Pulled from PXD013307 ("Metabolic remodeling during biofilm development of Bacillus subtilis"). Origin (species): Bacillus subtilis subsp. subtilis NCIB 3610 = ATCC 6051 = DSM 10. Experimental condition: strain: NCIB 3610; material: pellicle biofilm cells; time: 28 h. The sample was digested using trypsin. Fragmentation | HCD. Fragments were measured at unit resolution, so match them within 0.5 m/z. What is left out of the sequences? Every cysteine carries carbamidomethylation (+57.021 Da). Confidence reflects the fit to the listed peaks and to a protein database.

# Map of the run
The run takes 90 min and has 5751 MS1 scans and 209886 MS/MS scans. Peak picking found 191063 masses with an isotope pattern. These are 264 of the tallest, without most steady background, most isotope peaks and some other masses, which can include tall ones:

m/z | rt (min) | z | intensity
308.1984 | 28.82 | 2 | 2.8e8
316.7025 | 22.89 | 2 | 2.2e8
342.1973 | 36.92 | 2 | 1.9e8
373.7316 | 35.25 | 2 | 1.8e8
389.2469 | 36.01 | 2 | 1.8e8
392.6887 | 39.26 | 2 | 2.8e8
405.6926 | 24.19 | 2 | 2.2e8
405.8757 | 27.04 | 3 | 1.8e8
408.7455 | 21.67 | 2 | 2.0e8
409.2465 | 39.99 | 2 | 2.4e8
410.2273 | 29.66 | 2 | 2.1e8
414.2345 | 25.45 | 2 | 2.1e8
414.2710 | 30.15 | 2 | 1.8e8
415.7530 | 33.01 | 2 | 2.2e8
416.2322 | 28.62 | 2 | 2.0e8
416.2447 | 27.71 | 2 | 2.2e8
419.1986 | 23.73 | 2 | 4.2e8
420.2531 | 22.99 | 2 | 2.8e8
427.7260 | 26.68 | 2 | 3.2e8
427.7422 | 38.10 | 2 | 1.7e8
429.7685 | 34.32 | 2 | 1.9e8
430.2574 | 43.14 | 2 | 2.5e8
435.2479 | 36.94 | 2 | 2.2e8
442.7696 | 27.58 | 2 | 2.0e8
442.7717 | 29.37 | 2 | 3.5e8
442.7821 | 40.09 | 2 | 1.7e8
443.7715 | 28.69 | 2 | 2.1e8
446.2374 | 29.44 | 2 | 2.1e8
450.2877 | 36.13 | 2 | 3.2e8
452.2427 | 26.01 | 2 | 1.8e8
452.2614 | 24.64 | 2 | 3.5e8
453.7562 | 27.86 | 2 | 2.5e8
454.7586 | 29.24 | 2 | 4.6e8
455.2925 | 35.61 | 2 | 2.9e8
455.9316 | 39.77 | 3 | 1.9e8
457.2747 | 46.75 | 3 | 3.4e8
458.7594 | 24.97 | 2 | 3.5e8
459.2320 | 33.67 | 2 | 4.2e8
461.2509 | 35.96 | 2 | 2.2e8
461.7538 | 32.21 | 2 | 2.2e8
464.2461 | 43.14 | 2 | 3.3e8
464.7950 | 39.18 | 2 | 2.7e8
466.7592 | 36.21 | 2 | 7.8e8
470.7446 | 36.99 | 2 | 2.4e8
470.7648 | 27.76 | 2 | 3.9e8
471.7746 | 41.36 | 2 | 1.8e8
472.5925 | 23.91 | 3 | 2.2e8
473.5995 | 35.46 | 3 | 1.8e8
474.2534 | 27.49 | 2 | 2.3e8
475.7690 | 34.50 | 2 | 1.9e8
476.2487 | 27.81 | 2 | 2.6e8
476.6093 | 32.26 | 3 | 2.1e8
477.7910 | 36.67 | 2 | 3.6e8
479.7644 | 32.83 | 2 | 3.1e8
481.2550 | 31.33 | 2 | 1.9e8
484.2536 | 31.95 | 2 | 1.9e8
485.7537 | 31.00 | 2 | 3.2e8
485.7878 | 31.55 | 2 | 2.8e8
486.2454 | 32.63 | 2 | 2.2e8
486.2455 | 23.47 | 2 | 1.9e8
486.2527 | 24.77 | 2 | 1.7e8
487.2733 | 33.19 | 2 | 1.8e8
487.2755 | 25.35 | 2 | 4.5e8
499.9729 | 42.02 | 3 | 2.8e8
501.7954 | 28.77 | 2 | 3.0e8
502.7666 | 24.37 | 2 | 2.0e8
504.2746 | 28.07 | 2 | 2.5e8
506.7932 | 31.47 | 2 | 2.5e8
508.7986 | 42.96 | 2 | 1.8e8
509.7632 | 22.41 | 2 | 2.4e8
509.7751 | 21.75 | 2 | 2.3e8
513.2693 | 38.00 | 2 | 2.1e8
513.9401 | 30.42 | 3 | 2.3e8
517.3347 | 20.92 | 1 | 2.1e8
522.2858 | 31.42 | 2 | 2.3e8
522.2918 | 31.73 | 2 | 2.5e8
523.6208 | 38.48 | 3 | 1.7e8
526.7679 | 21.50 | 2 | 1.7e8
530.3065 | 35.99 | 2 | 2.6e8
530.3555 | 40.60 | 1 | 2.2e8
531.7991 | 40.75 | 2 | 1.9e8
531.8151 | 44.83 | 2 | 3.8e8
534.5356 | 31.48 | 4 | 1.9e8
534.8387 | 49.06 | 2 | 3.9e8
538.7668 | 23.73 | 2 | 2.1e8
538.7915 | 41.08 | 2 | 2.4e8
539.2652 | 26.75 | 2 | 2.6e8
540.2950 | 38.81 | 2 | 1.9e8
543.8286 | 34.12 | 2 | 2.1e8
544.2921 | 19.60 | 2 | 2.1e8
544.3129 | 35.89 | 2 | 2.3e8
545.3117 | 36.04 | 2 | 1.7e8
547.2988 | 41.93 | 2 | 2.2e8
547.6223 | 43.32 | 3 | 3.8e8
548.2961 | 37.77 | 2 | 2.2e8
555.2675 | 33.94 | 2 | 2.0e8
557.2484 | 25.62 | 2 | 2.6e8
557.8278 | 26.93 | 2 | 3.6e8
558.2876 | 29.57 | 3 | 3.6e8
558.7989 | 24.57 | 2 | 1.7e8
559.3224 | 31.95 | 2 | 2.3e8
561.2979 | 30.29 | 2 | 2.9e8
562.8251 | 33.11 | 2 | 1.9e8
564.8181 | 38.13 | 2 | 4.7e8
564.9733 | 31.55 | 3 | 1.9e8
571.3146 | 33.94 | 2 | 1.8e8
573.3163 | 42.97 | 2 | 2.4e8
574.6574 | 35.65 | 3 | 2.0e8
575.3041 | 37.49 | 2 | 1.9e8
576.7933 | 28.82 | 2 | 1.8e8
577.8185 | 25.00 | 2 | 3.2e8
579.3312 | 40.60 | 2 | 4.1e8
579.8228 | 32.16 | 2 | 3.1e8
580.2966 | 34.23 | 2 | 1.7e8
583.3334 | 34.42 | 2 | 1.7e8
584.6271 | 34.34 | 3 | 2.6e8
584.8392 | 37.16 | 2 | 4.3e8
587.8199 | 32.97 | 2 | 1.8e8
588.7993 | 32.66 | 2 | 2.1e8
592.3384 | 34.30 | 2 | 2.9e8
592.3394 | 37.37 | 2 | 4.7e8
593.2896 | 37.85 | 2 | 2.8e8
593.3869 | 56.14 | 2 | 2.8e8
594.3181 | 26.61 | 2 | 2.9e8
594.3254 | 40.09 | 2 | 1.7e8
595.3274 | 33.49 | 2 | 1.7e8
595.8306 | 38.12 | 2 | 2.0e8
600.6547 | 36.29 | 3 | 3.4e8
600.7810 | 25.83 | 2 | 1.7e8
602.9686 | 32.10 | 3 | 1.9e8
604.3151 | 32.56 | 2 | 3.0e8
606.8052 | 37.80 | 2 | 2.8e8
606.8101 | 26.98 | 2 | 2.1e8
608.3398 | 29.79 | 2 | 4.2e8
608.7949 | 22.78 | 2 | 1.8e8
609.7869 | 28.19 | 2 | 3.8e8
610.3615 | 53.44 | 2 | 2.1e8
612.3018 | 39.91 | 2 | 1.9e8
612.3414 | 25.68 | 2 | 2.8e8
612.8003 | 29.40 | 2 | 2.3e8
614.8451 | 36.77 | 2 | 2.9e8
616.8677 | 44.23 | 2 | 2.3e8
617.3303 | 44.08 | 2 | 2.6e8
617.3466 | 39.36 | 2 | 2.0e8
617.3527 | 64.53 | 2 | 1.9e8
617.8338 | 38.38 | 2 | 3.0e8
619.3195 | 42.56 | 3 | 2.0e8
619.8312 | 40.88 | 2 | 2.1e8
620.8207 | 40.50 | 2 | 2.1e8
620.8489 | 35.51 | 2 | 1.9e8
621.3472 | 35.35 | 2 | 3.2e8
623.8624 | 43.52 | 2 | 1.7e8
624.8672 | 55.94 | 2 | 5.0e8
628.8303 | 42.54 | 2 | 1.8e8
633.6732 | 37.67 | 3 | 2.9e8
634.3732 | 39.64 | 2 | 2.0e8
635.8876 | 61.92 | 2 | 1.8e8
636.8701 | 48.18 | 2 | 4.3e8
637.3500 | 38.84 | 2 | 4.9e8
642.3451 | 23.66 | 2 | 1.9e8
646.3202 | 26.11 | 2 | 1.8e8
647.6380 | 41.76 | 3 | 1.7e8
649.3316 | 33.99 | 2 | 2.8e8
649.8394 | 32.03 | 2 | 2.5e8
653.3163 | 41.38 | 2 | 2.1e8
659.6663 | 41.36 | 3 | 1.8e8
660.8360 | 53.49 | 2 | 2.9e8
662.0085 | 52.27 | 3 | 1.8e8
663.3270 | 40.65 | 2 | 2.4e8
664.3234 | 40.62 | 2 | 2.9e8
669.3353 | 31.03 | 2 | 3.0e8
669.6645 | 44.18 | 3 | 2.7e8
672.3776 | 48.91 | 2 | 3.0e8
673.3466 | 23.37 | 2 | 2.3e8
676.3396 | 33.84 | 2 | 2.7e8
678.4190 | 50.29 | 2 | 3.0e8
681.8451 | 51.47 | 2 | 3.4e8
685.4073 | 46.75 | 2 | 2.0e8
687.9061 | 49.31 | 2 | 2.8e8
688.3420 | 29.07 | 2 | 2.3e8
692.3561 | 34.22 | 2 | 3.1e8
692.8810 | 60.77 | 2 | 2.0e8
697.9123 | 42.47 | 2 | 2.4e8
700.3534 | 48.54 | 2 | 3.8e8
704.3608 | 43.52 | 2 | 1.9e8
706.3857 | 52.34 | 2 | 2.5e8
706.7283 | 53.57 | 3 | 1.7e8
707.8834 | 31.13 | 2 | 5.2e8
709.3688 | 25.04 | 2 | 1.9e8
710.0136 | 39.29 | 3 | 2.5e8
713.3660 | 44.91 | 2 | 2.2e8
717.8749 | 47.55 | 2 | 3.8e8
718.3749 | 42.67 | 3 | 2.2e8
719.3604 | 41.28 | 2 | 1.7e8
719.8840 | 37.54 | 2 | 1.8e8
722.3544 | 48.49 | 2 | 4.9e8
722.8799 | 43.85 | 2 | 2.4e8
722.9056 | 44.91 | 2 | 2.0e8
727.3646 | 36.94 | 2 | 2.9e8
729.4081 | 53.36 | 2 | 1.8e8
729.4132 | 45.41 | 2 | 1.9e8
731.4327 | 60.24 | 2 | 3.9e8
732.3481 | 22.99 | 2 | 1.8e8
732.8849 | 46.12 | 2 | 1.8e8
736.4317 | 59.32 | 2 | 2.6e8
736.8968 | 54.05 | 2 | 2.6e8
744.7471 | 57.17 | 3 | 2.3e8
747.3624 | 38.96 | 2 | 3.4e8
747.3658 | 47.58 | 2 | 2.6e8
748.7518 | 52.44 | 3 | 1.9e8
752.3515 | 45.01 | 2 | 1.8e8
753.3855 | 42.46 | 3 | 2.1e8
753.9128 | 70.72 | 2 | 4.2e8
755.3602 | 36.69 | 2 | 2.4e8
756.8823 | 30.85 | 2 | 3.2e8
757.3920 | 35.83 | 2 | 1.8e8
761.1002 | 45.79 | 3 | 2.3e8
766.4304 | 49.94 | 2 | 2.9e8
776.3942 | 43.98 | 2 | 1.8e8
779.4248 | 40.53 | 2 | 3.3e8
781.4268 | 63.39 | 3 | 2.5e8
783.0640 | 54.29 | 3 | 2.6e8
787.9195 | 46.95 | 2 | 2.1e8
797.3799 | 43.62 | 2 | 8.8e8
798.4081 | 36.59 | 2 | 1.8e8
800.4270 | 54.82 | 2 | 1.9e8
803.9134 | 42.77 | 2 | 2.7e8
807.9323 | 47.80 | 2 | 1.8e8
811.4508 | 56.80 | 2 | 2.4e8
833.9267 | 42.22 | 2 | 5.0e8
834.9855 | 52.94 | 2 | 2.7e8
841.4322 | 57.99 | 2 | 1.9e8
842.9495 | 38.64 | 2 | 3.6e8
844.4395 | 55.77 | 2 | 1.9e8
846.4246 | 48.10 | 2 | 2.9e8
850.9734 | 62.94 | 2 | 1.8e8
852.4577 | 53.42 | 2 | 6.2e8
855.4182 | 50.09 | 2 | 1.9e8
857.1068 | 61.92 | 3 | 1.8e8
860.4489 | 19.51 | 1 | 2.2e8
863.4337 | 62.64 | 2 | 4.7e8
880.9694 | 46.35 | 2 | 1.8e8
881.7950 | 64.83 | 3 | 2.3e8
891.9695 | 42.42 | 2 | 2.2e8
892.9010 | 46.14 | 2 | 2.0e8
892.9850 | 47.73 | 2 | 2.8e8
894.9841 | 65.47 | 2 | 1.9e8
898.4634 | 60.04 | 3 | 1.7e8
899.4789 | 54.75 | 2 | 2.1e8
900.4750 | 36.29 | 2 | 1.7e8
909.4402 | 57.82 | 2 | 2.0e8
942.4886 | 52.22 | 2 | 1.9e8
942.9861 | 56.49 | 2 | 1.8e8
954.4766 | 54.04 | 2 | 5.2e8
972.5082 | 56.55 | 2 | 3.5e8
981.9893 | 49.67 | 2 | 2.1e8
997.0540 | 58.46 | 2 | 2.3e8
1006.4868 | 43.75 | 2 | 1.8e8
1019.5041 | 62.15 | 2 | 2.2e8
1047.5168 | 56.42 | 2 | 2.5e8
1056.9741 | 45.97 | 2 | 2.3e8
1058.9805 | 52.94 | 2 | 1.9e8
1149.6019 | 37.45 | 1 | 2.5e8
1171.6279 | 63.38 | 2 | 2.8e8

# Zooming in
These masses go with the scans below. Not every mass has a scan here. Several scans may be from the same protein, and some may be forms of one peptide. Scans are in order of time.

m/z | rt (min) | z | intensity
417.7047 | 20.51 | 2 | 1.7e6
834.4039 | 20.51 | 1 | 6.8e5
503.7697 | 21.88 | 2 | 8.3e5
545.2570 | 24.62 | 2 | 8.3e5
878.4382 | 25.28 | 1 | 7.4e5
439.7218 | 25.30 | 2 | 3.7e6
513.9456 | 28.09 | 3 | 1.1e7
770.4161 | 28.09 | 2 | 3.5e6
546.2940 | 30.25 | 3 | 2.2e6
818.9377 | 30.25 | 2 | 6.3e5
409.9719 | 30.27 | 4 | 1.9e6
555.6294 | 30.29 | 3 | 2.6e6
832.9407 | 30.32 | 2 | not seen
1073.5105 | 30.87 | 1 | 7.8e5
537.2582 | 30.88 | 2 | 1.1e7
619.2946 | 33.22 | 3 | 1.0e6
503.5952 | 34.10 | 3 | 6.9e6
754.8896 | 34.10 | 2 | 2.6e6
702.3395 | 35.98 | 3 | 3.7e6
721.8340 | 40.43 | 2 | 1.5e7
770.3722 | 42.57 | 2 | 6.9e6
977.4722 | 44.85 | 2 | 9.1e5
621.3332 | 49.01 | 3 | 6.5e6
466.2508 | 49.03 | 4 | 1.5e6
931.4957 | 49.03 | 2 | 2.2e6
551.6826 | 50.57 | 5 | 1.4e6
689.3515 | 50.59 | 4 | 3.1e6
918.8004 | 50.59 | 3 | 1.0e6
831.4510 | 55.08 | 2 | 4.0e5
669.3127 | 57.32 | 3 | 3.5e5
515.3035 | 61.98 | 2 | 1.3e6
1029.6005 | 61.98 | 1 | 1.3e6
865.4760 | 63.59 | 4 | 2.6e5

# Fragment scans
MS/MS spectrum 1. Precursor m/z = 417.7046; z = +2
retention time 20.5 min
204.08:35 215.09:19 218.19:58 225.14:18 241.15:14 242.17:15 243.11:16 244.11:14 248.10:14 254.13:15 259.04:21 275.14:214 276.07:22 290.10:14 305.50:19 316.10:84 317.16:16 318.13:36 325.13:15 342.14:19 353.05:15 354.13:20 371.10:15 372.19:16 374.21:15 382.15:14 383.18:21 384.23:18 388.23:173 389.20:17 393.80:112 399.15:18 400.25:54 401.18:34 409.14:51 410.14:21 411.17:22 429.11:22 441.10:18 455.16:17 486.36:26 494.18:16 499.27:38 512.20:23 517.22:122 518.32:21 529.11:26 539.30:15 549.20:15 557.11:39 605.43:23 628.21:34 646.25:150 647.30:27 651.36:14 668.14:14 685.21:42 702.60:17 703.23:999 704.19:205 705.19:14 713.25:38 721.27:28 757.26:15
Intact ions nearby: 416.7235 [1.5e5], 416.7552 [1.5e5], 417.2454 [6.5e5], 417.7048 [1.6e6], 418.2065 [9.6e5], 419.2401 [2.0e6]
Assigned peaks: 218.19 (y2) | 275.14 (y3) | 318.13 (b3) | 388.23 (y4) | 389.20 (y4 M+1) | 429.11 (b4-H2O) | 499.27 (y5-H2O) | 517.22 (y5) | 518.32 (y5 M+1) | 628.21 (y6-H2O) | 646.25 (y6) | 647.30 (y6 M+1) | 703.23 (y7) | 704.19 (y7 M+1)
Call: MGEELGAK
Reliability: high
From: DNA polymerase I (polA, O34996)

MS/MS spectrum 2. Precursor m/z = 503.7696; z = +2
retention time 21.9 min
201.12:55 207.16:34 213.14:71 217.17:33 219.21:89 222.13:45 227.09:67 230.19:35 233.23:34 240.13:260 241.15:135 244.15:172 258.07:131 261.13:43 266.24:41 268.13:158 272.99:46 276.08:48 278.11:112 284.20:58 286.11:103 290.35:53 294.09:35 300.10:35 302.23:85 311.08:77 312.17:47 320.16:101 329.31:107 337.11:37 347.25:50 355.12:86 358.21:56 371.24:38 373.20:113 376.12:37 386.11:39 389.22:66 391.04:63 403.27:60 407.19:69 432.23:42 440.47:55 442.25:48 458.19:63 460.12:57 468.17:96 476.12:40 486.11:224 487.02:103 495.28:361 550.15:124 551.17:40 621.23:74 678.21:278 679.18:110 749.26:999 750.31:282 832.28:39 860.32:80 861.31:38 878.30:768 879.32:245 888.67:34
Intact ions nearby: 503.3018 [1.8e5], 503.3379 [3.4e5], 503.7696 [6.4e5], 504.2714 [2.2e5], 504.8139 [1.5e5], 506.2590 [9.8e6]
Assigned peaks: 240.13 (b2-H2O) | 258.07 (b2) | 272.99 (y2-NH3) | 550.15 (y4) | 551.17 (y4 M+1) | 621.23 (y5) | 678.21 (y6) | 679.18 (y6 M+1) | 749.26 (y7) | 750.31 (y7 M+1) | 832.28 (b8) | 860.32 (y8-H2O) | 878.30 (y8) | 879.32 (y8 M+1)
Call: KEAGAFIDR
Reliability: high
From: DNA polymerase I (polA, O34996)

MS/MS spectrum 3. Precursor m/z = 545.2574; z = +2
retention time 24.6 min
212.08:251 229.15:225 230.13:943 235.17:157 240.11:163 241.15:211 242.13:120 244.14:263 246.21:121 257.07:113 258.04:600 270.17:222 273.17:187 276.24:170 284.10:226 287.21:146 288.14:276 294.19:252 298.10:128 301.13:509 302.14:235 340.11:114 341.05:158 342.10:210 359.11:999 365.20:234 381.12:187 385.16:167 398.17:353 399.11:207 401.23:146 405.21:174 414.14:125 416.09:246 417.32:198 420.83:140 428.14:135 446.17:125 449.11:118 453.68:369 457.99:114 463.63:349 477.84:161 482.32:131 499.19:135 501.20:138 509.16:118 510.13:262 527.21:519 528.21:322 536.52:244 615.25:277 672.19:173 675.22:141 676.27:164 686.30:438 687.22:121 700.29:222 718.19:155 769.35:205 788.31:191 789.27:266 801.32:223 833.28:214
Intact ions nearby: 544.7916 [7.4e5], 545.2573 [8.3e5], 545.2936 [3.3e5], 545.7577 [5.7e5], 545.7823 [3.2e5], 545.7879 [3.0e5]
Assigned peaks: 257.07 (b4) | 294.19 (y2) | 365.20 (y3) | 615.25 (y5) | 686.30 (y6) | 687.22 (y6 M+1) | 833.28 (y7)
Call: AGGAM(+15.99)ASYAFK
Reliability: fairly high
From: UPF0340 protein YwlG (ywlG, P39157)

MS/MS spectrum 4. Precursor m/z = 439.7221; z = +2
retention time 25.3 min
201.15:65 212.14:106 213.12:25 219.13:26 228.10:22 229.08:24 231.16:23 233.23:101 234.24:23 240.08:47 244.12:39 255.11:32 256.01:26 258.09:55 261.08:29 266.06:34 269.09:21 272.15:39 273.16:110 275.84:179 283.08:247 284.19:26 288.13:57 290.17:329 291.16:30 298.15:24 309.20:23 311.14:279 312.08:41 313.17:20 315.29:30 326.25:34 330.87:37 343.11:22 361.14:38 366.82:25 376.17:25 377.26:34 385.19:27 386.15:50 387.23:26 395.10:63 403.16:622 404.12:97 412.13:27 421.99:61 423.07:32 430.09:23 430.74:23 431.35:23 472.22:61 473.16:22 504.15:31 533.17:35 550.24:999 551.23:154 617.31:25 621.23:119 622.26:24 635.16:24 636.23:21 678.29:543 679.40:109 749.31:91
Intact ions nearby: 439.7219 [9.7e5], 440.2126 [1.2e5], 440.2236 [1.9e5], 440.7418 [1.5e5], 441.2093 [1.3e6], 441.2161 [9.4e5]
Against scan 2, this peptide measures about 128.10 Da lighter. Recurring here: that scan's y4, y5, y6 and y7.
Assigned peaks: 240.08 (b3-H2O) | 258.09 (b3) | 273.16 (y2-NH3) | 275.84 (y4²⁺) | 290.17 (y2) | 311.14 (y5²⁺ or b4-H2O) | 385.19 (y3-H2O) | 386.15 (y3-NH3) | 403.16 (y3) | 404.12 (y3 M+1) | 533.17 (y4-NH3) | 550.24 (y4) | 551.23 (y4 M+1) | 621.23 (y5) | 622.26 (y5 M+1) | 678.29 (y6) | 679.40 (y6 M+1) | 749.31 (y7)
Call: EAGAFIDR
Reliability: high
From: DNA polymerase I (polA, O34996)

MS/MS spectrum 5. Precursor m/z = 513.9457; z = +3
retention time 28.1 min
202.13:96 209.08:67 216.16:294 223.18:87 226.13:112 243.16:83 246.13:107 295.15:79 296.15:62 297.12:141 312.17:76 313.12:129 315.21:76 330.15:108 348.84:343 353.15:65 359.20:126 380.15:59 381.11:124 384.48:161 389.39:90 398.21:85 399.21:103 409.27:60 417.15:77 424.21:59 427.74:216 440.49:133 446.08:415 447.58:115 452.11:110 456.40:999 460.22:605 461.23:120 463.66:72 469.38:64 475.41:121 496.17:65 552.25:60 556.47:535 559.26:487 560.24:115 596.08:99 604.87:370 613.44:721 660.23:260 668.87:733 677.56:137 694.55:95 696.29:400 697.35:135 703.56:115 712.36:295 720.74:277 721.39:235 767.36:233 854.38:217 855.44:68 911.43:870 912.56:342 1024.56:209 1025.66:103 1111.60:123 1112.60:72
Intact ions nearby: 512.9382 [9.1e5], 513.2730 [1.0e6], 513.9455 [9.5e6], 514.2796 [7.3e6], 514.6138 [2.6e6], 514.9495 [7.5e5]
Assigned peaks: 246.13 (y2) | 297.12 (b3-H2O) | 348.84 (y6²⁺) | 359.20 (y3) | 384.48 (y7²⁺) | 409.27 (y12³⁺) | 427.74 (y8²⁺) | 452.11 (y13³⁺) | 456.40 (y9²⁺) | 460.22 (y4) | 461.23 (y4 M+1) | 556.47 (y11²⁺) | 559.26 (y5) | 560.24 (y5 M+1) | 613.44 (y12²⁺) | 677.56 (y13²⁺) | 696.29 (y6) | 697.35 (y6 M+1) | 720.74 (y14²⁺) | 767.36 (y7) | 854.38 (y8) | 855.44 (y8 M+1) | 911.43 (y9) | 912.56 (y9 M+1) | 1024.56 (y10) | 1025.66 (y10 M+1) | 1111.60 (y11) | 1112.60 (y11 M+1)
Call: VSQNSLGSAHVTLAR
Reliability: high
From: UPF0340 protein YwlG (ywlG, P39157)

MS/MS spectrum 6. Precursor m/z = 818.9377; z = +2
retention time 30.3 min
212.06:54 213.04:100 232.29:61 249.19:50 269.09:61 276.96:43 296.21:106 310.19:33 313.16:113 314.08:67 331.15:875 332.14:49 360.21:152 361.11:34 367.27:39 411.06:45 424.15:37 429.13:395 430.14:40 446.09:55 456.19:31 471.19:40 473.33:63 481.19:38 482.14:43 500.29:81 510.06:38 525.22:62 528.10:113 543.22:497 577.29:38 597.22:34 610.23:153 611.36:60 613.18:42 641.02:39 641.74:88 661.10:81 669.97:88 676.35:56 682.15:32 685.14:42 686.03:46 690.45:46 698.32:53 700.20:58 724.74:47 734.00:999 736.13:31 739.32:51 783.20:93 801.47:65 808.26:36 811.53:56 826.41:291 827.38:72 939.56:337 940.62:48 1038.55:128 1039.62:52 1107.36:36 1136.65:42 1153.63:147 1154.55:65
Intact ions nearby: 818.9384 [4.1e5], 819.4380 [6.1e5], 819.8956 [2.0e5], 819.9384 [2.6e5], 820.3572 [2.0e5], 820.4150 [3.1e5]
Assigned peaks: 360.21 (y3) | 361.11 (y3 M+1) | 473.33 (y4) | 577.29 (y10²⁺) | 610.23 (y5) | 611.36 (y5 M+1) | 641.74 (y11²⁺) | 698.32 (b7) | 734.00 (y13²⁺) | 739.32 (y6) | 783.20 (y14²⁺) | 811.53 (b8) | 826.41 (y7) | 827.38 (y7 M+1) | 939.56 (y8) | 940.62 (y8 M+1) | 1038.55 (y9) | 1039.62 (y9 M+1) | 1153.63 (y10) | 1154.55 (y10 M+1)
Call: AVPSEDVLSEHLGRK
Reliability: high
From: DNA polymerase I (polA, O34996)

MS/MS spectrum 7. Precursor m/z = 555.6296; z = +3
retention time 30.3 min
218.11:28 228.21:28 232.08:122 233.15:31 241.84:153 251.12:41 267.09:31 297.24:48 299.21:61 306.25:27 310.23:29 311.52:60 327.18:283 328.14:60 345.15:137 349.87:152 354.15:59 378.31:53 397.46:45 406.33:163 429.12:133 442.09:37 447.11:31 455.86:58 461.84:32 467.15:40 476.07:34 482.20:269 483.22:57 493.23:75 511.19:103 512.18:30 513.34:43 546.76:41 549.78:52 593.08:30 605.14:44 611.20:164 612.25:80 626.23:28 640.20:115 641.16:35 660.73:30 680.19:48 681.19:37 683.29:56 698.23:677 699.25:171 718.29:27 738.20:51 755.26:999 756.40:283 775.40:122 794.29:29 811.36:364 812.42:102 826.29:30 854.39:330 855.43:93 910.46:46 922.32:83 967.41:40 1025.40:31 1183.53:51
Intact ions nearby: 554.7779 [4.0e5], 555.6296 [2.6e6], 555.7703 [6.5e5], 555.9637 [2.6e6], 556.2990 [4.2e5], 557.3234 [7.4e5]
Assigned peaks: 228.21 (b2) | 232.08 (y2) | 241.84 (y4²⁺) | 299.21 (a3) | 327.18 (b3) | 345.15 (y3) | 349.87 (y6²⁺) | 378.31 (b7²⁺) | 406.33 (y7²⁺) | 455.86 (y8²⁺) | 482.20 (y4) | 493.23 (b5-H2O) | 511.19 (b5) | 512.18 (b5 M+1) | 513.34 (y9²⁺) | 611.20 (y5) | 612.25 (y5 M+1) | 640.20 (b6) | 641.16 (b6 M+1) | 698.23 (y6) | 699.25 (y6 M+1) | 755.26 (b7 or y14²⁺) | 794.29 (y7-NH3) | 811.36 (y7) | 812.42 (y7 M+1) | 854.39 (b8) | 855.43 (b8 M+1) | 910.46 (y8) | 967.41 (b9) | 1025.40 (y9) | 1183.53 (b11)
Call: RAVPSEDVLSEHLGR
Reliability: high
From: DNA polymerase I (polA, O34996)

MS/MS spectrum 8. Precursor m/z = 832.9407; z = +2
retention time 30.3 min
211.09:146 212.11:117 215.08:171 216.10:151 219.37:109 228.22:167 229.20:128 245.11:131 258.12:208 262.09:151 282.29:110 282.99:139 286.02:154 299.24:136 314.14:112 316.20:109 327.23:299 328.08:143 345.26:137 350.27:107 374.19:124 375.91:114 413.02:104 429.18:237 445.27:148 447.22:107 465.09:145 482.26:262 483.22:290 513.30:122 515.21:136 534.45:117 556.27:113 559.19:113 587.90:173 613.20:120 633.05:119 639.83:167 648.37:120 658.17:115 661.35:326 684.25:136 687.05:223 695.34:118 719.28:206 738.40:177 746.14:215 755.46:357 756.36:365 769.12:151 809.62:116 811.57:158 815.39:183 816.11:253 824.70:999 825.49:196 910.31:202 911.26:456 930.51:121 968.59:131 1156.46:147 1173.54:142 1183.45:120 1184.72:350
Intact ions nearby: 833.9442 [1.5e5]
Same neutral mass as scan 7, at another charge and at about the same time. The peaks in common include that scan's b2, b3, b11, y3, y4, y7 and y9²⁺.
Assigned peaks: 211.09 (b2-NH3) | 215.08 (y2-NH3) | 228.22 (b2) | 299.24 (a3) | 327.23 (b3) | 345.26 (y3) | 482.26 (y4) | 513.30 (y9²⁺) | 738.40 (b7-NH3) | 755.46 (b7) | 811.57 (y7) | 1183.45 (b11)
Call: RAVPSEDVLSEHLGR
Reliability: high
From: DNA polymerase I (polA, O34996)

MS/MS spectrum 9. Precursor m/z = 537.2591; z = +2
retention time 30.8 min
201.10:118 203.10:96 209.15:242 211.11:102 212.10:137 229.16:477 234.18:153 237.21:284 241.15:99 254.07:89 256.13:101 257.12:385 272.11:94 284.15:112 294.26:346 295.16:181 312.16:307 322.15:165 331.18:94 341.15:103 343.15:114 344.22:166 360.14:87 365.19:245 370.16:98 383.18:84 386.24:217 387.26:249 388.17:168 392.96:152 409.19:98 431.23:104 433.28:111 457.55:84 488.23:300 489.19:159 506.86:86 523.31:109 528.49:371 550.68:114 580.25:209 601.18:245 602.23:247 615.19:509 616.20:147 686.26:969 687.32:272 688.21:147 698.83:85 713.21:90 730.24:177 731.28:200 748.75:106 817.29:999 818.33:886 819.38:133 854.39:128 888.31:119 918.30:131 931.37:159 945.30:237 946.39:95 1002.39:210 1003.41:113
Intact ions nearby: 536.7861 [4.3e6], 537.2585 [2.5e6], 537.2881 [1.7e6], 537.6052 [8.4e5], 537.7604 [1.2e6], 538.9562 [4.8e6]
Against scan 3, the neutral mass is about 16.00 Da lighter. Recurring here: that scan's b4, y2, y3, y5 and y6. Moved by the same mass: that scan's y7 to 817.29.
Assigned peaks: 229.16 (a4) | 257.12 (b4) | 294.26 (y2) | 365.19 (y3) | 370.16 (b5-H2O) | 409.19 (y7²⁺) | 528.49 (p-H2O²⁺) | 615.19 (y5) | 616.20 (y5 M+1) | 686.26 (y6) | 687.32 (y6 M+1) | 817.29 (y7) | 888.31 (y8) | 945.30 (y9) | 946.39 (y9 M+1) | 1002.39 (y10) | 1003.41 (y10 M+1)
Call: AGGAMASYAFK
Reliability: high
From: UPF0340 protein YwlG (ywlG, P39157)

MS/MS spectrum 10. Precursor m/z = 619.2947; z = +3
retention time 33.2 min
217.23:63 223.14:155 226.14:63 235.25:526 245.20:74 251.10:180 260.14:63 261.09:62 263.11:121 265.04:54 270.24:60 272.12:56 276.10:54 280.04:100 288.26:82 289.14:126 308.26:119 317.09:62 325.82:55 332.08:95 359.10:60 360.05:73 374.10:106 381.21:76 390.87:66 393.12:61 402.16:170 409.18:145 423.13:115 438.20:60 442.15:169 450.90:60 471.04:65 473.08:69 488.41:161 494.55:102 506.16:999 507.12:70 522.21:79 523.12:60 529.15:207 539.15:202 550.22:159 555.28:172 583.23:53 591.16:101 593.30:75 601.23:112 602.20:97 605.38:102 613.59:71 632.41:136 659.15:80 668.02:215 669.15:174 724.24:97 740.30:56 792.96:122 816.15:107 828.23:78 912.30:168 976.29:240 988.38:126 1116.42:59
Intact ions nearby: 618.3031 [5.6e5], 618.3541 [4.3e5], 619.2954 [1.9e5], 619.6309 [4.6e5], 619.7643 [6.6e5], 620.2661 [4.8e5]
Assigned peaks: 270.24 (y4²⁺) | 289.14 (y2) | 381.21 (a4) | 402.16 (y3) | 409.18 (b4) | 494.55 (y7²⁺) | 506.16 (b9-H2O²⁺ or b9-NH3²⁺) | 529.15 (y12³⁺) | 539.15 (y4) | 593.30 (b6) | 632.41 (y9²⁺) | 668.02 (y10²⁺) | 724.24 (y11²⁺) | 740.30 (b7) | 792.96 (y12²⁺) | 828.23 (y6) | 988.38 (y7) | 1116.42 (y8)
Call: TGIHLAFQCCEHLNR
Reliability: high
From: UPF0340 protein YwlG (ywlG, P39157)

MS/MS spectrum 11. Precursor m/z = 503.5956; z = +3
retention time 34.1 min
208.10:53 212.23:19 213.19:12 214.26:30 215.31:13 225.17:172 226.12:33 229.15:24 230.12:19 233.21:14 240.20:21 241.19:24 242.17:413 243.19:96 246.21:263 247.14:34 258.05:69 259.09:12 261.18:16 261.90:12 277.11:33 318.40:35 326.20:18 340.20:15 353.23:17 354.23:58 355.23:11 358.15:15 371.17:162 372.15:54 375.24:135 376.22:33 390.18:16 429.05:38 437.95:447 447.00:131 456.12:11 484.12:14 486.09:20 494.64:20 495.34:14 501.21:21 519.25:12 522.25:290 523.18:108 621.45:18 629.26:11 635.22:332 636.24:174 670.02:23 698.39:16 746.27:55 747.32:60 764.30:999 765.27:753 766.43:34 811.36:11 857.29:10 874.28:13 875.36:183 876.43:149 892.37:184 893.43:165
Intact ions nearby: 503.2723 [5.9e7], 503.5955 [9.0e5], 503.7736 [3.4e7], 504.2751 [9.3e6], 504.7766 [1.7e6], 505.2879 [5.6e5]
Assigned peaks: 240.20 (a3) | 447.00 (y12³⁺ or y8-H2O²⁺) | 670.02 (y12²⁺)
Call: AVPSEDVLSEHLGR
Reliability: fairly high
From: DNA polymerase I (polA, O34996)

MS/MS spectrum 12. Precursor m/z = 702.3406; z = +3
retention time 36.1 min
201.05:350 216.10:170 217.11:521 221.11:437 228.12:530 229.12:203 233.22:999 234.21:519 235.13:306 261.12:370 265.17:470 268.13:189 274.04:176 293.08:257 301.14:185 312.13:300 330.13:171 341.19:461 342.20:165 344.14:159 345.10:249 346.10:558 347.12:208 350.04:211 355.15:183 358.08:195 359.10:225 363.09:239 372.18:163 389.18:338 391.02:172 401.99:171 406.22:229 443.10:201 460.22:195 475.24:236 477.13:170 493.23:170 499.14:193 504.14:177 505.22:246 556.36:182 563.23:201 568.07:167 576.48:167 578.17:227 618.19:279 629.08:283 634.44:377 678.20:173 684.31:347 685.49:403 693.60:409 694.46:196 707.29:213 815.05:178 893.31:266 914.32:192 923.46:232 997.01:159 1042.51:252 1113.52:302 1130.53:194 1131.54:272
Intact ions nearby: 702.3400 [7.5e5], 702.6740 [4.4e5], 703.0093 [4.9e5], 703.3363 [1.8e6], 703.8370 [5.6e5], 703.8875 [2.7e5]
Assigned peaks: 216.10 (y2-H2O) | 233.22 (a2) | 261.12 (b2) | 330.13 (b3-H2O) | 345.10 (y3-H2O) | 363.09 (y3) | 391.02 (y10³⁺) | 477.13 (b4) | 563.23 (y5) | 678.20 (y6) | 693.60 (y12²⁺) | 815.05 (y14²⁺) | 1042.51 (y9)
Call: IFSEEISEQHNLDSIESK
Reliability: high
From: L-rhamnose isomerase (rhaA, O05264)

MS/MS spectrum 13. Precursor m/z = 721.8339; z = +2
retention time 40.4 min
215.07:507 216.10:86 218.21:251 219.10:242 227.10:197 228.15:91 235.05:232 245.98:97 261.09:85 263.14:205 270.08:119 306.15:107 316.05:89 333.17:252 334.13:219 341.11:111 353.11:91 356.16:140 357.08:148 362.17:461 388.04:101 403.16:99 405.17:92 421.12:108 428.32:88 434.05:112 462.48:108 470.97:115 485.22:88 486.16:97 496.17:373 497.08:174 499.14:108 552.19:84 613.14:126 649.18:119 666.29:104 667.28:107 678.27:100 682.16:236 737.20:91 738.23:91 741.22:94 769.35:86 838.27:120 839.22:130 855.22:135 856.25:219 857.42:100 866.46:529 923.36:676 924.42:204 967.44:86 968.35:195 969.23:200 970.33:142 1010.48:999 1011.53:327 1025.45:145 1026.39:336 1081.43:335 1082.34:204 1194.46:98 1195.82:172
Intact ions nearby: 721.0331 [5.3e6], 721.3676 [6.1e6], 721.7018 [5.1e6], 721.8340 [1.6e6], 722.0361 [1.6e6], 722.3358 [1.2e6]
Assigned peaks: 215.07 (b2) | 218.21 (y2) | 333.17 (y3) | 362.17 (b3) | 405.17 (a4) | 496.17 (y4) | 682.16 (y5) | 769.35 (y6) | 866.46 (y7) | 923.36 (y8) | 924.42 (y8 M+1) | 1010.48 (y9) | 1011.53 (y9 M+1) | 1081.43 (y10) | 1082.34 (y10 M+1)
Call: VDFASGPSWYDAK
Reliability: high
From: DNA polymerase I (polA, O34996)

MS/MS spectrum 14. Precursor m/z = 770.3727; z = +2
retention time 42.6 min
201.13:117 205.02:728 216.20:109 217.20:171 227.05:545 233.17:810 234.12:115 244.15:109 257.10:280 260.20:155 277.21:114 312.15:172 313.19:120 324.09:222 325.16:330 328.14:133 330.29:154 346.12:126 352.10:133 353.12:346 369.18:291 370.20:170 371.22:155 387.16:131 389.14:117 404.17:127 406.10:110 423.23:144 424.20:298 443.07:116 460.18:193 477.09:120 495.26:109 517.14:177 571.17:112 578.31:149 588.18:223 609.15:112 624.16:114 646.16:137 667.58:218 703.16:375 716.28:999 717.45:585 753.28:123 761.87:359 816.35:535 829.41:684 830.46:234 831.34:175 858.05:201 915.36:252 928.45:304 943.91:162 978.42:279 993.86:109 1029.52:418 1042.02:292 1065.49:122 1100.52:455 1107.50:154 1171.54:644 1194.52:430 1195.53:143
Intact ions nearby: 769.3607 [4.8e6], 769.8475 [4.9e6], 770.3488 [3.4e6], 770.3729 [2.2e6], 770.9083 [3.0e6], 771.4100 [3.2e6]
Assigned peaks: 205.02 (a2) | 233.17 (b2) | 260.20 (y2) | 328.14 (b3-H2O) | 346.12 (b3) | 352.10 (y6²⁺) | 389.14 (y3) | 460.18 (y4) | 571.17 (y5-NH3) | 588.18 (y5) | 703.16 (y6) | 978.42 (y8) | 1107.50 (y9) | 1194.52 (y10) | 1195.53 (y10 M+1)
Call: TMLSEFQDQAELK
Reliability: high
From: UPF0340 protein YwlG (ywlG, P39157)

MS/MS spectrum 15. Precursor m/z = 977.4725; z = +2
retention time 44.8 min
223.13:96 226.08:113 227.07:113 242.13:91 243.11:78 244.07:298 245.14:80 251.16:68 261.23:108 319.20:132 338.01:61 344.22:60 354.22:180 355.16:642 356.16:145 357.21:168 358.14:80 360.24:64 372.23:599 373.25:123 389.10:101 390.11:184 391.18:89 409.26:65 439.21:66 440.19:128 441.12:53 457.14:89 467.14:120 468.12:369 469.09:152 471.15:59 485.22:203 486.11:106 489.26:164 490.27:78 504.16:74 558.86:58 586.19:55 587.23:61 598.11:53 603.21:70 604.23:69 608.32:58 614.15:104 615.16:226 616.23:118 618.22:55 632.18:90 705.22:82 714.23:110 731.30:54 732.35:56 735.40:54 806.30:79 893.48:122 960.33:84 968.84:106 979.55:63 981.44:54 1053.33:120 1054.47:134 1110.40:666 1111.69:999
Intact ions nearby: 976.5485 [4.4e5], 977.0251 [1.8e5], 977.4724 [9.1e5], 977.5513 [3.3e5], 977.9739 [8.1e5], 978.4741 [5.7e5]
Assigned peaks: 226.08 (b2-H2O) | 244.07 (b2) | 319.20 (y3) | 344.22 (a3) | 354.22 (b3-H2O) | 355.16 (b3-NH3) | 356.16 (b3-NH3 M+1) | 372.23 (b3) | 373.25 (b3 M+1) | 390.11 (y4) | 457.14 (a4) | 467.14 (b4-H2O) | 468.12 (b4-NH3) | 469.09 (b4-NH3 M+1) | 471.15 (y5-H2O) | 485.22 (b4) | 489.26 (y5) | 614.15 (b5-H2O) | 615.16 (b5-NH3) | 616.23 (b5-NH3 M+1) | 618.22 (y6) | 632.18 (b5) | 705.22 (y7) | 714.23 (b6-NH3) | 731.30 (b6) | 735.40 (y14²⁺) | 806.30 (y8) | 893.48 (y9) | 1053.33 (y10) | 1110.40 (y11)
Call: QDQLFVLGCSTSEVAGSR
Reliability: high
From: UPF0340 protein YwlG (ywlG, P39157)

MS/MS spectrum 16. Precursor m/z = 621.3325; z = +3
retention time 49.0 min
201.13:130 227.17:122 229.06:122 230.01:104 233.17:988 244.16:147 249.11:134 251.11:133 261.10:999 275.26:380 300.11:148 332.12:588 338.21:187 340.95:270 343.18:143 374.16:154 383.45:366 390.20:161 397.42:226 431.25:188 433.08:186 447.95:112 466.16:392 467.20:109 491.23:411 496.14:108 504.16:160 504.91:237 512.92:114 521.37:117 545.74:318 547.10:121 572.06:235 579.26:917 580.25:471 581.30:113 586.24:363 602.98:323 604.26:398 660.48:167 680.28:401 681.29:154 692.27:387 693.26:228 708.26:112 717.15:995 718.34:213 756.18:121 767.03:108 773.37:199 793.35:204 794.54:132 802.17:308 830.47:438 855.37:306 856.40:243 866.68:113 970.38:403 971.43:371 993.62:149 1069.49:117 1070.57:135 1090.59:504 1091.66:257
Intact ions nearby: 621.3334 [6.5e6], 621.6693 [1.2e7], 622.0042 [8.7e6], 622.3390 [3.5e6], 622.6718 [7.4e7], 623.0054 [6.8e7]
Assigned peaks: 300.11 (b3) | 338.21 (y2) | 397.42 (b7²⁺) | 466.16 (y3) | 467.20 (y3 M+1) | 504.16 (b9²⁺) | 579.26 (y4) | 580.25 (y4 M+1) | 586.24 (b10²⁺) | 680.28 (b6) | 681.29 (b6 M+1) | 692.27 (y5) | 693.26 (y5 M+1) | 793.35 (b7) | 794.54 (b7 M+1) | 855.37 (y6) | 970.38 (y7) | 1069.49 (y8)
Call: LADKHDIVDYILQYR
Reliability: high
From: DNA polymerase I (polA, O34996)

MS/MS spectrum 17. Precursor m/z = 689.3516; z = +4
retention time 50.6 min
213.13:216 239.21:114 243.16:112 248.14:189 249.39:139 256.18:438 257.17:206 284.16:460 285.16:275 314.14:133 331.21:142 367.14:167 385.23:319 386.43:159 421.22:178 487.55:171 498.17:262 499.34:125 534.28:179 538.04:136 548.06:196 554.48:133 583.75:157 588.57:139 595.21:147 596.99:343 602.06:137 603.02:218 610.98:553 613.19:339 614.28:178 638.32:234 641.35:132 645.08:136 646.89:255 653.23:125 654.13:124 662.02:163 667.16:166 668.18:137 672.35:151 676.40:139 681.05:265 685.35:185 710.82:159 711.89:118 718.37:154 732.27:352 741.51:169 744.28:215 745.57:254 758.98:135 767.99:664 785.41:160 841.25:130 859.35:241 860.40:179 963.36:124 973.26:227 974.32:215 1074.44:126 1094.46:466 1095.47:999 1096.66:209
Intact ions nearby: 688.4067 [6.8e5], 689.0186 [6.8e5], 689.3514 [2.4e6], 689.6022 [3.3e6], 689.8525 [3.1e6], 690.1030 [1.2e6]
Assigned peaks: 213.13 (b2) | 248.14 (y2) | 256.18 (a3) | 284.16 (b3) | 367.14 (y3-H2O) | 385.23 (y3) | 421.22 (b4) | 498.17 (y4) | 534.28 (b5) | 554.48 (b10²⁺) | 595.21 (y5-H2O) | 610.98 (b11²⁺) | 613.19 (y5) | 614.28 (y5 M+1) | 646.89 (y11²⁺) | 732.27 (b13²⁺) | 744.28 (y6) | 767.99 (y13²⁺) | 859.35 (y7) | 973.26 (y8) | 1074.44 (y9)
Call: VLAHISKDENLIEAFTNDMDIHTK
Reliability: high
From: DNA polymerase I (polA, O34996)

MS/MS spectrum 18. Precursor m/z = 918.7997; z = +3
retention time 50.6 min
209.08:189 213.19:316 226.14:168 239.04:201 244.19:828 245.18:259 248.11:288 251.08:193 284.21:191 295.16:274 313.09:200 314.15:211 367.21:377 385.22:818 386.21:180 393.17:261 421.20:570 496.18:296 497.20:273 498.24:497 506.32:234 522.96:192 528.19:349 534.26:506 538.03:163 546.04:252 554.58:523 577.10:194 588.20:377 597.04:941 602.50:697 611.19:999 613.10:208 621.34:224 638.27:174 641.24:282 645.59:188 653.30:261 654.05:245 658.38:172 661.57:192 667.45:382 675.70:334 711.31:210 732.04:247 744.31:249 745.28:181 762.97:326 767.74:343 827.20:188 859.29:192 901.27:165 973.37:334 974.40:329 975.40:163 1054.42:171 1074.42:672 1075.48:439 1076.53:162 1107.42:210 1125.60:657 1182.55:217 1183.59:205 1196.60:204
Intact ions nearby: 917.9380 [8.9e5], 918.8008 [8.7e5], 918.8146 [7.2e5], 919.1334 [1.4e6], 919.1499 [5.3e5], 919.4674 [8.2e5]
The same neutral mass as scan 17, at another charge and at about the same time. Shared peaks include scan 17's b13²⁺, y2, y3, y4, y6, y7, y8 and y9.
Assigned peaks: 213.19 (b2) | 248.11 (y2) | 284.21 (b3) | 385.22 (y3) | 386.21 (y3 M+1) | 393.17 (a4) | 421.20 (b4) | 498.24 (y4) | 534.26 (b5) | 554.58 (b10²⁺) | 588.20 (y15³⁺) | 611.19 (y10²⁺ or b11²⁺) | 621.34 (b6) | 658.38 (b12-H2O²⁺) | 667.45 (b12²⁺) | 711.31 (y12²⁺) | 732.04 (b13²⁺) | 744.31 (y6) | 767.74 (y13²⁺ or b14²⁺) | 859.29 (y7) | 973.37 (y8) | 1074.42 (y9) | 1075.48 (y9 M+1) | 1107.42 (b10)
Call: VLAHISKDENLIEAFTNDMDIHTK
Reliability: high
From: DNA polymerase I (polA, O34996)

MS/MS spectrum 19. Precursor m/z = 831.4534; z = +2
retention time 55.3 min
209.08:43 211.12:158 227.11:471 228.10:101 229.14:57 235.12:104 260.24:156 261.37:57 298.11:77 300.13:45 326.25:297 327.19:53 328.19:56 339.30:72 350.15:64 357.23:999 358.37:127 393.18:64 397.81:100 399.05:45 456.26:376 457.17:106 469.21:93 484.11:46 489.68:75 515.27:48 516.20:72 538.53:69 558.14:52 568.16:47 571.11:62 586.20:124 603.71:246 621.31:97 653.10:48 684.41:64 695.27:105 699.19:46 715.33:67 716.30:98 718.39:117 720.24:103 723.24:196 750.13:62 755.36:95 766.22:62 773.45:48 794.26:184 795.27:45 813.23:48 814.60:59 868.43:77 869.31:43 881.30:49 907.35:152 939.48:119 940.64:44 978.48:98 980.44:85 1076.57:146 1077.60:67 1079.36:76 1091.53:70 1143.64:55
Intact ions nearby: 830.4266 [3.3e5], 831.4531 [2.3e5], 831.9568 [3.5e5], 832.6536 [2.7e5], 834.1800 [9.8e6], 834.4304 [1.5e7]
Assigned peaks: 209.08 (b2-H2O) | 227.11 (b2) | 260.24 (y2) | 298.11 (a3) | 326.25 (b3) | 357.23 (y3) | 358.37 (y3 M+1) | 397.81 (b7²⁺) | 456.26 (y4) | 457.17 (b4) | 558.14 (a5) | 568.16 (b5-H2O) | 586.20 (b5) | 603.71 (b11²⁺ or y11²⁺) | 684.41 (y6) | 695.27 (a6) | 718.39 (y13²⁺) | 723.24 (b6) | 755.36 (y7) | 794.26 (b7) | 795.27 (b7 M+1) | 868.43 (y8) | 869.31 (y8 M+1) | 907.35 (b8) | 939.48 (y9) | 940.64 (y9 M+1) | 978.48 (b9) | 1076.57 (y10) | 1077.60 (y10 M+1) | 1091.53 (b10)
Call: PEVMEHALALDVPLK
Reliability: high
From: DNA polymerase I (polA, O34996)

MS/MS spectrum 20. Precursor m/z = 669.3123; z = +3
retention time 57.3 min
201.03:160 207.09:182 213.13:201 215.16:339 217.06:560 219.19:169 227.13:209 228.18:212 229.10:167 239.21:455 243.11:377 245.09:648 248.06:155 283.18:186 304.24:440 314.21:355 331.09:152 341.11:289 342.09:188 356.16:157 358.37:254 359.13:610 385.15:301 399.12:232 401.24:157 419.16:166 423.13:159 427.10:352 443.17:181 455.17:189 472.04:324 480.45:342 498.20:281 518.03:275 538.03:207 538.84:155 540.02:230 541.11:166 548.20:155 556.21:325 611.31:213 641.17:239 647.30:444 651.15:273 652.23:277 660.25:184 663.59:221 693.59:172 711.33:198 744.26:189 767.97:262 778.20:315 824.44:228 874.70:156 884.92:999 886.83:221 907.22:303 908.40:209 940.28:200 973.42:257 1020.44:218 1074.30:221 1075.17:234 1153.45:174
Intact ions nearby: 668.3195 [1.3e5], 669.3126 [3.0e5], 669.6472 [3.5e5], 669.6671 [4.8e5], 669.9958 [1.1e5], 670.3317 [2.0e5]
Compared with scan 18, the neutral mass is about 748.46 Da lighter. Recurring here: scan 18's y2, y3, y4, y6, y8, y9 and y12²⁺.
Assigned peaks: 217.06 (a2) | 245.09 (b2) | 248.06 (y2) | 331.09 (a3) | 341.11 (b3-H2O) | 359.13 (b3 or y9³⁺) | 385.15 (y3) | 455.17 (b4-NH3) | 472.04 (b4) | 498.20 (y4) | 538.03 (y9²⁺) | 611.31 (y10²⁺) | 647.30 (y11²⁺) | 663.59 (p-H2O³⁺) | 711.33 (y12²⁺) | 744.26 (y6) | 767.97 (y13²⁺) | 824.44 (y14²⁺) | 973.42 (y8) | 1074.30 (y9)
Call: DENLIEAFTNDMDIHTK
Reliability: high
From: DNA polymerase I (polA, O34996)

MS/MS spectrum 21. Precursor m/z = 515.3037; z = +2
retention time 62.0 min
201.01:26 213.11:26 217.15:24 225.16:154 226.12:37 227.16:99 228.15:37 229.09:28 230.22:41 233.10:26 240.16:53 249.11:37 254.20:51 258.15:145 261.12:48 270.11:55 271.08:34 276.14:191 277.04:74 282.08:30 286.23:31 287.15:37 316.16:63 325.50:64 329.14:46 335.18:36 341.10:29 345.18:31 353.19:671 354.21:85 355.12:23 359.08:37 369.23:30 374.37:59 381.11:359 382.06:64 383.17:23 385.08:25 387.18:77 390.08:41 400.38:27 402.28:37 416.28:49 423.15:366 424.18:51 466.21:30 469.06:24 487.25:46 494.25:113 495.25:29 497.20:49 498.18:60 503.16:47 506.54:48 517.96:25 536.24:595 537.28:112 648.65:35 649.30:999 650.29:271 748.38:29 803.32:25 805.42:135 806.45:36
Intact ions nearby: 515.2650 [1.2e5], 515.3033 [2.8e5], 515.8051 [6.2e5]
Assigned peaks: 225.16 (b2) | 258.15 (y2-H2O) | 276.14 (y2) | 282.08 (b3) | 353.19 (a4) | 381.11 (b4) | 382.06 (b4 M+1) | 423.15 (y3) | 424.18 (y3 M+1) | 494.25 (b5) | 495.25 (b5 M+1) | 536.24 (y4) | 537.28 (y4 M+1) | 649.30 (y5) | 650.29 (y5 M+1) | 748.38 (y6) | 805.42 (y7) | 806.45 (y7 M+1)
Call: (-17.03)-QLGVILFEK
Reliability: high
From: DNA polymerase I (polA, O34996)

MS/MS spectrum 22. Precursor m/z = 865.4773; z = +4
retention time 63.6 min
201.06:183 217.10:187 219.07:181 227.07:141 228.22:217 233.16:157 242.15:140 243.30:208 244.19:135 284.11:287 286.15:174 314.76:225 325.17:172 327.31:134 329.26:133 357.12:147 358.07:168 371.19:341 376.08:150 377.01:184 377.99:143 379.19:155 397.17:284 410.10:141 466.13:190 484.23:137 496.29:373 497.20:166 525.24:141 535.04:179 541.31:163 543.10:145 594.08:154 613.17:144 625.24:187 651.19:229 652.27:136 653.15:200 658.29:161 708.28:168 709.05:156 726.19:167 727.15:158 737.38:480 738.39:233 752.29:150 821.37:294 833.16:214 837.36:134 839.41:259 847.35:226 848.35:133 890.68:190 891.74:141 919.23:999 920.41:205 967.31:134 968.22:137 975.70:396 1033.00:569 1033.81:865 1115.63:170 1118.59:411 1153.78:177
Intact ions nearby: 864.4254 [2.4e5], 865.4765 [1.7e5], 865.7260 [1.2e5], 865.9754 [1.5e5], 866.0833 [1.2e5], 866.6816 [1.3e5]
Assigned peaks: 284.11 (b3) | 371.19 (y3) | 379.19 (b4-H2O) | 397.17 (b4) | 496.29 (b5) | 497.20 (b5 M+1) | 541.31 (y5) | 625.24 (b6) | 708.28 (b7-H2O) | 737.38 (y7) | 738.39 (y7 M+1) | 821.37 (b8-H2O) | 833.16 (y15²⁺) | 839.41 (b8) | 890.68 (y16²⁺) | 919.23 (y17²⁺) | 975.70 (y18²⁺) | 1033.00 (y19²⁺) | 1115.63 (y10) | 1118.59 (y21²⁺) | 1153.78 (y22²⁺)
Call: SPVLVETIQADAGIDIGDTFIGMHLKPVAVPVR
Reliability: high
From: UPF0340 protein YwlG (ywlG, P39157)

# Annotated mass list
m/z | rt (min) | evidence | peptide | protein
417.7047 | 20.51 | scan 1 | MGEELGAK | polA
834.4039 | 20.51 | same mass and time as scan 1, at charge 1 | MGEELGAK | polA
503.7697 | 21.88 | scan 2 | KEAGAFIDR | polA
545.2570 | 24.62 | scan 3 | AGGAM(+15.99)ASYAFK | ywlG
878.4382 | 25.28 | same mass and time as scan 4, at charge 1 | EAGAFIDR | polA
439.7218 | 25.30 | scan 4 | EAGAFIDR | polA
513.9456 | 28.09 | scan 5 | VSQNSLGSAHVTLAR | ywlG
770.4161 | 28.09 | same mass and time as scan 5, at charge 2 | VSQNSLGSAHVTLAR | ywlG
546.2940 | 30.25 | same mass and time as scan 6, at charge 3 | AVPSEDVLSEHLGRK | polA
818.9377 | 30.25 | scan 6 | AVPSEDVLSEHLGRK | polA
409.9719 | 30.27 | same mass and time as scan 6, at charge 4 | AVPSEDVLSEHLGRK | polA
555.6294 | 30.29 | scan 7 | RAVPSEDVLSEHLGR | polA
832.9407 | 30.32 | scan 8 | RAVPSEDVLSEHLGR | polA
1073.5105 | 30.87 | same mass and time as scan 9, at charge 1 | AGGAMASYAFK | ywlG
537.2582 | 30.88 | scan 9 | AGGAMASYAFK | ywlG
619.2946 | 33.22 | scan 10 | TGIHLAFQCCEHLNR | ywlG
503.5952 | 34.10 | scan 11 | AVPSEDVLSEHLGR | polA
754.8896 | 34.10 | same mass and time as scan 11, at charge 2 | AVPSEDVLSEHLGR | polA
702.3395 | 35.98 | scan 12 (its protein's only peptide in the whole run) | IFSEEISEQHNLDSIESK | rhaA (rests on one peptide)
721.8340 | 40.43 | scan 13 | VDFASGPSWYDAK | polA
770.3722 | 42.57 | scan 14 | TMLSEFQDQAELK | ywlG
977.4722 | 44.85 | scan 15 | QDQLFVLGCSTSEVAGSR | ywlG
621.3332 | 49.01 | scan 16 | LADKHDIVDYILQYR | polA
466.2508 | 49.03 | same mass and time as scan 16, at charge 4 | LADKHDIVDYILQYR | polA
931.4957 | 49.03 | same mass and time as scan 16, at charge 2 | LADKHDIVDYILQYR | polA
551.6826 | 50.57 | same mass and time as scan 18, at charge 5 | VLAHISKDENLIEAFTNDMDIHTK | polA
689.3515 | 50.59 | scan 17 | VLAHISKDENLIEAFTNDMDIHTK | polA
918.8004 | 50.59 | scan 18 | VLAHISKDENLIEAFTNDMDIHTK | polA
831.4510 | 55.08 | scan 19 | PEVMEHALALDVPLK | polA
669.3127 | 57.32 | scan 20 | DENLIEAFTNDMDIHTK | polA
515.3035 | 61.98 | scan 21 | (-17.03)-QLGVILFEK | polA
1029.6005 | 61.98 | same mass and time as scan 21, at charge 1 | (-17.03)-QLGVILFEK | polA
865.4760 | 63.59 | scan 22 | SPVLVETIQADAGIDIGDTFIGMHLKPVAVPVR | ywlG

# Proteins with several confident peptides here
- Scans 1, 2, 4, 6, 7, 8, 11, 13, 16, 17, 18, 19, 20 and 21: 12 peptides of DNA polymerase I (polA, O34996). These scans cover residues 439-454, 507-514, 537-545, 568-582, 665-688, 734-742 and 853-880 of its 880 residues.
- Scans 3, 5, 9, 10, 14, 15 and 22: 6 peptides of UPF0340 protein YwlG (ywlG, P39157). These scans cover residues 10-40, 64-78, 103-113 and 117-164 of its 180 residues.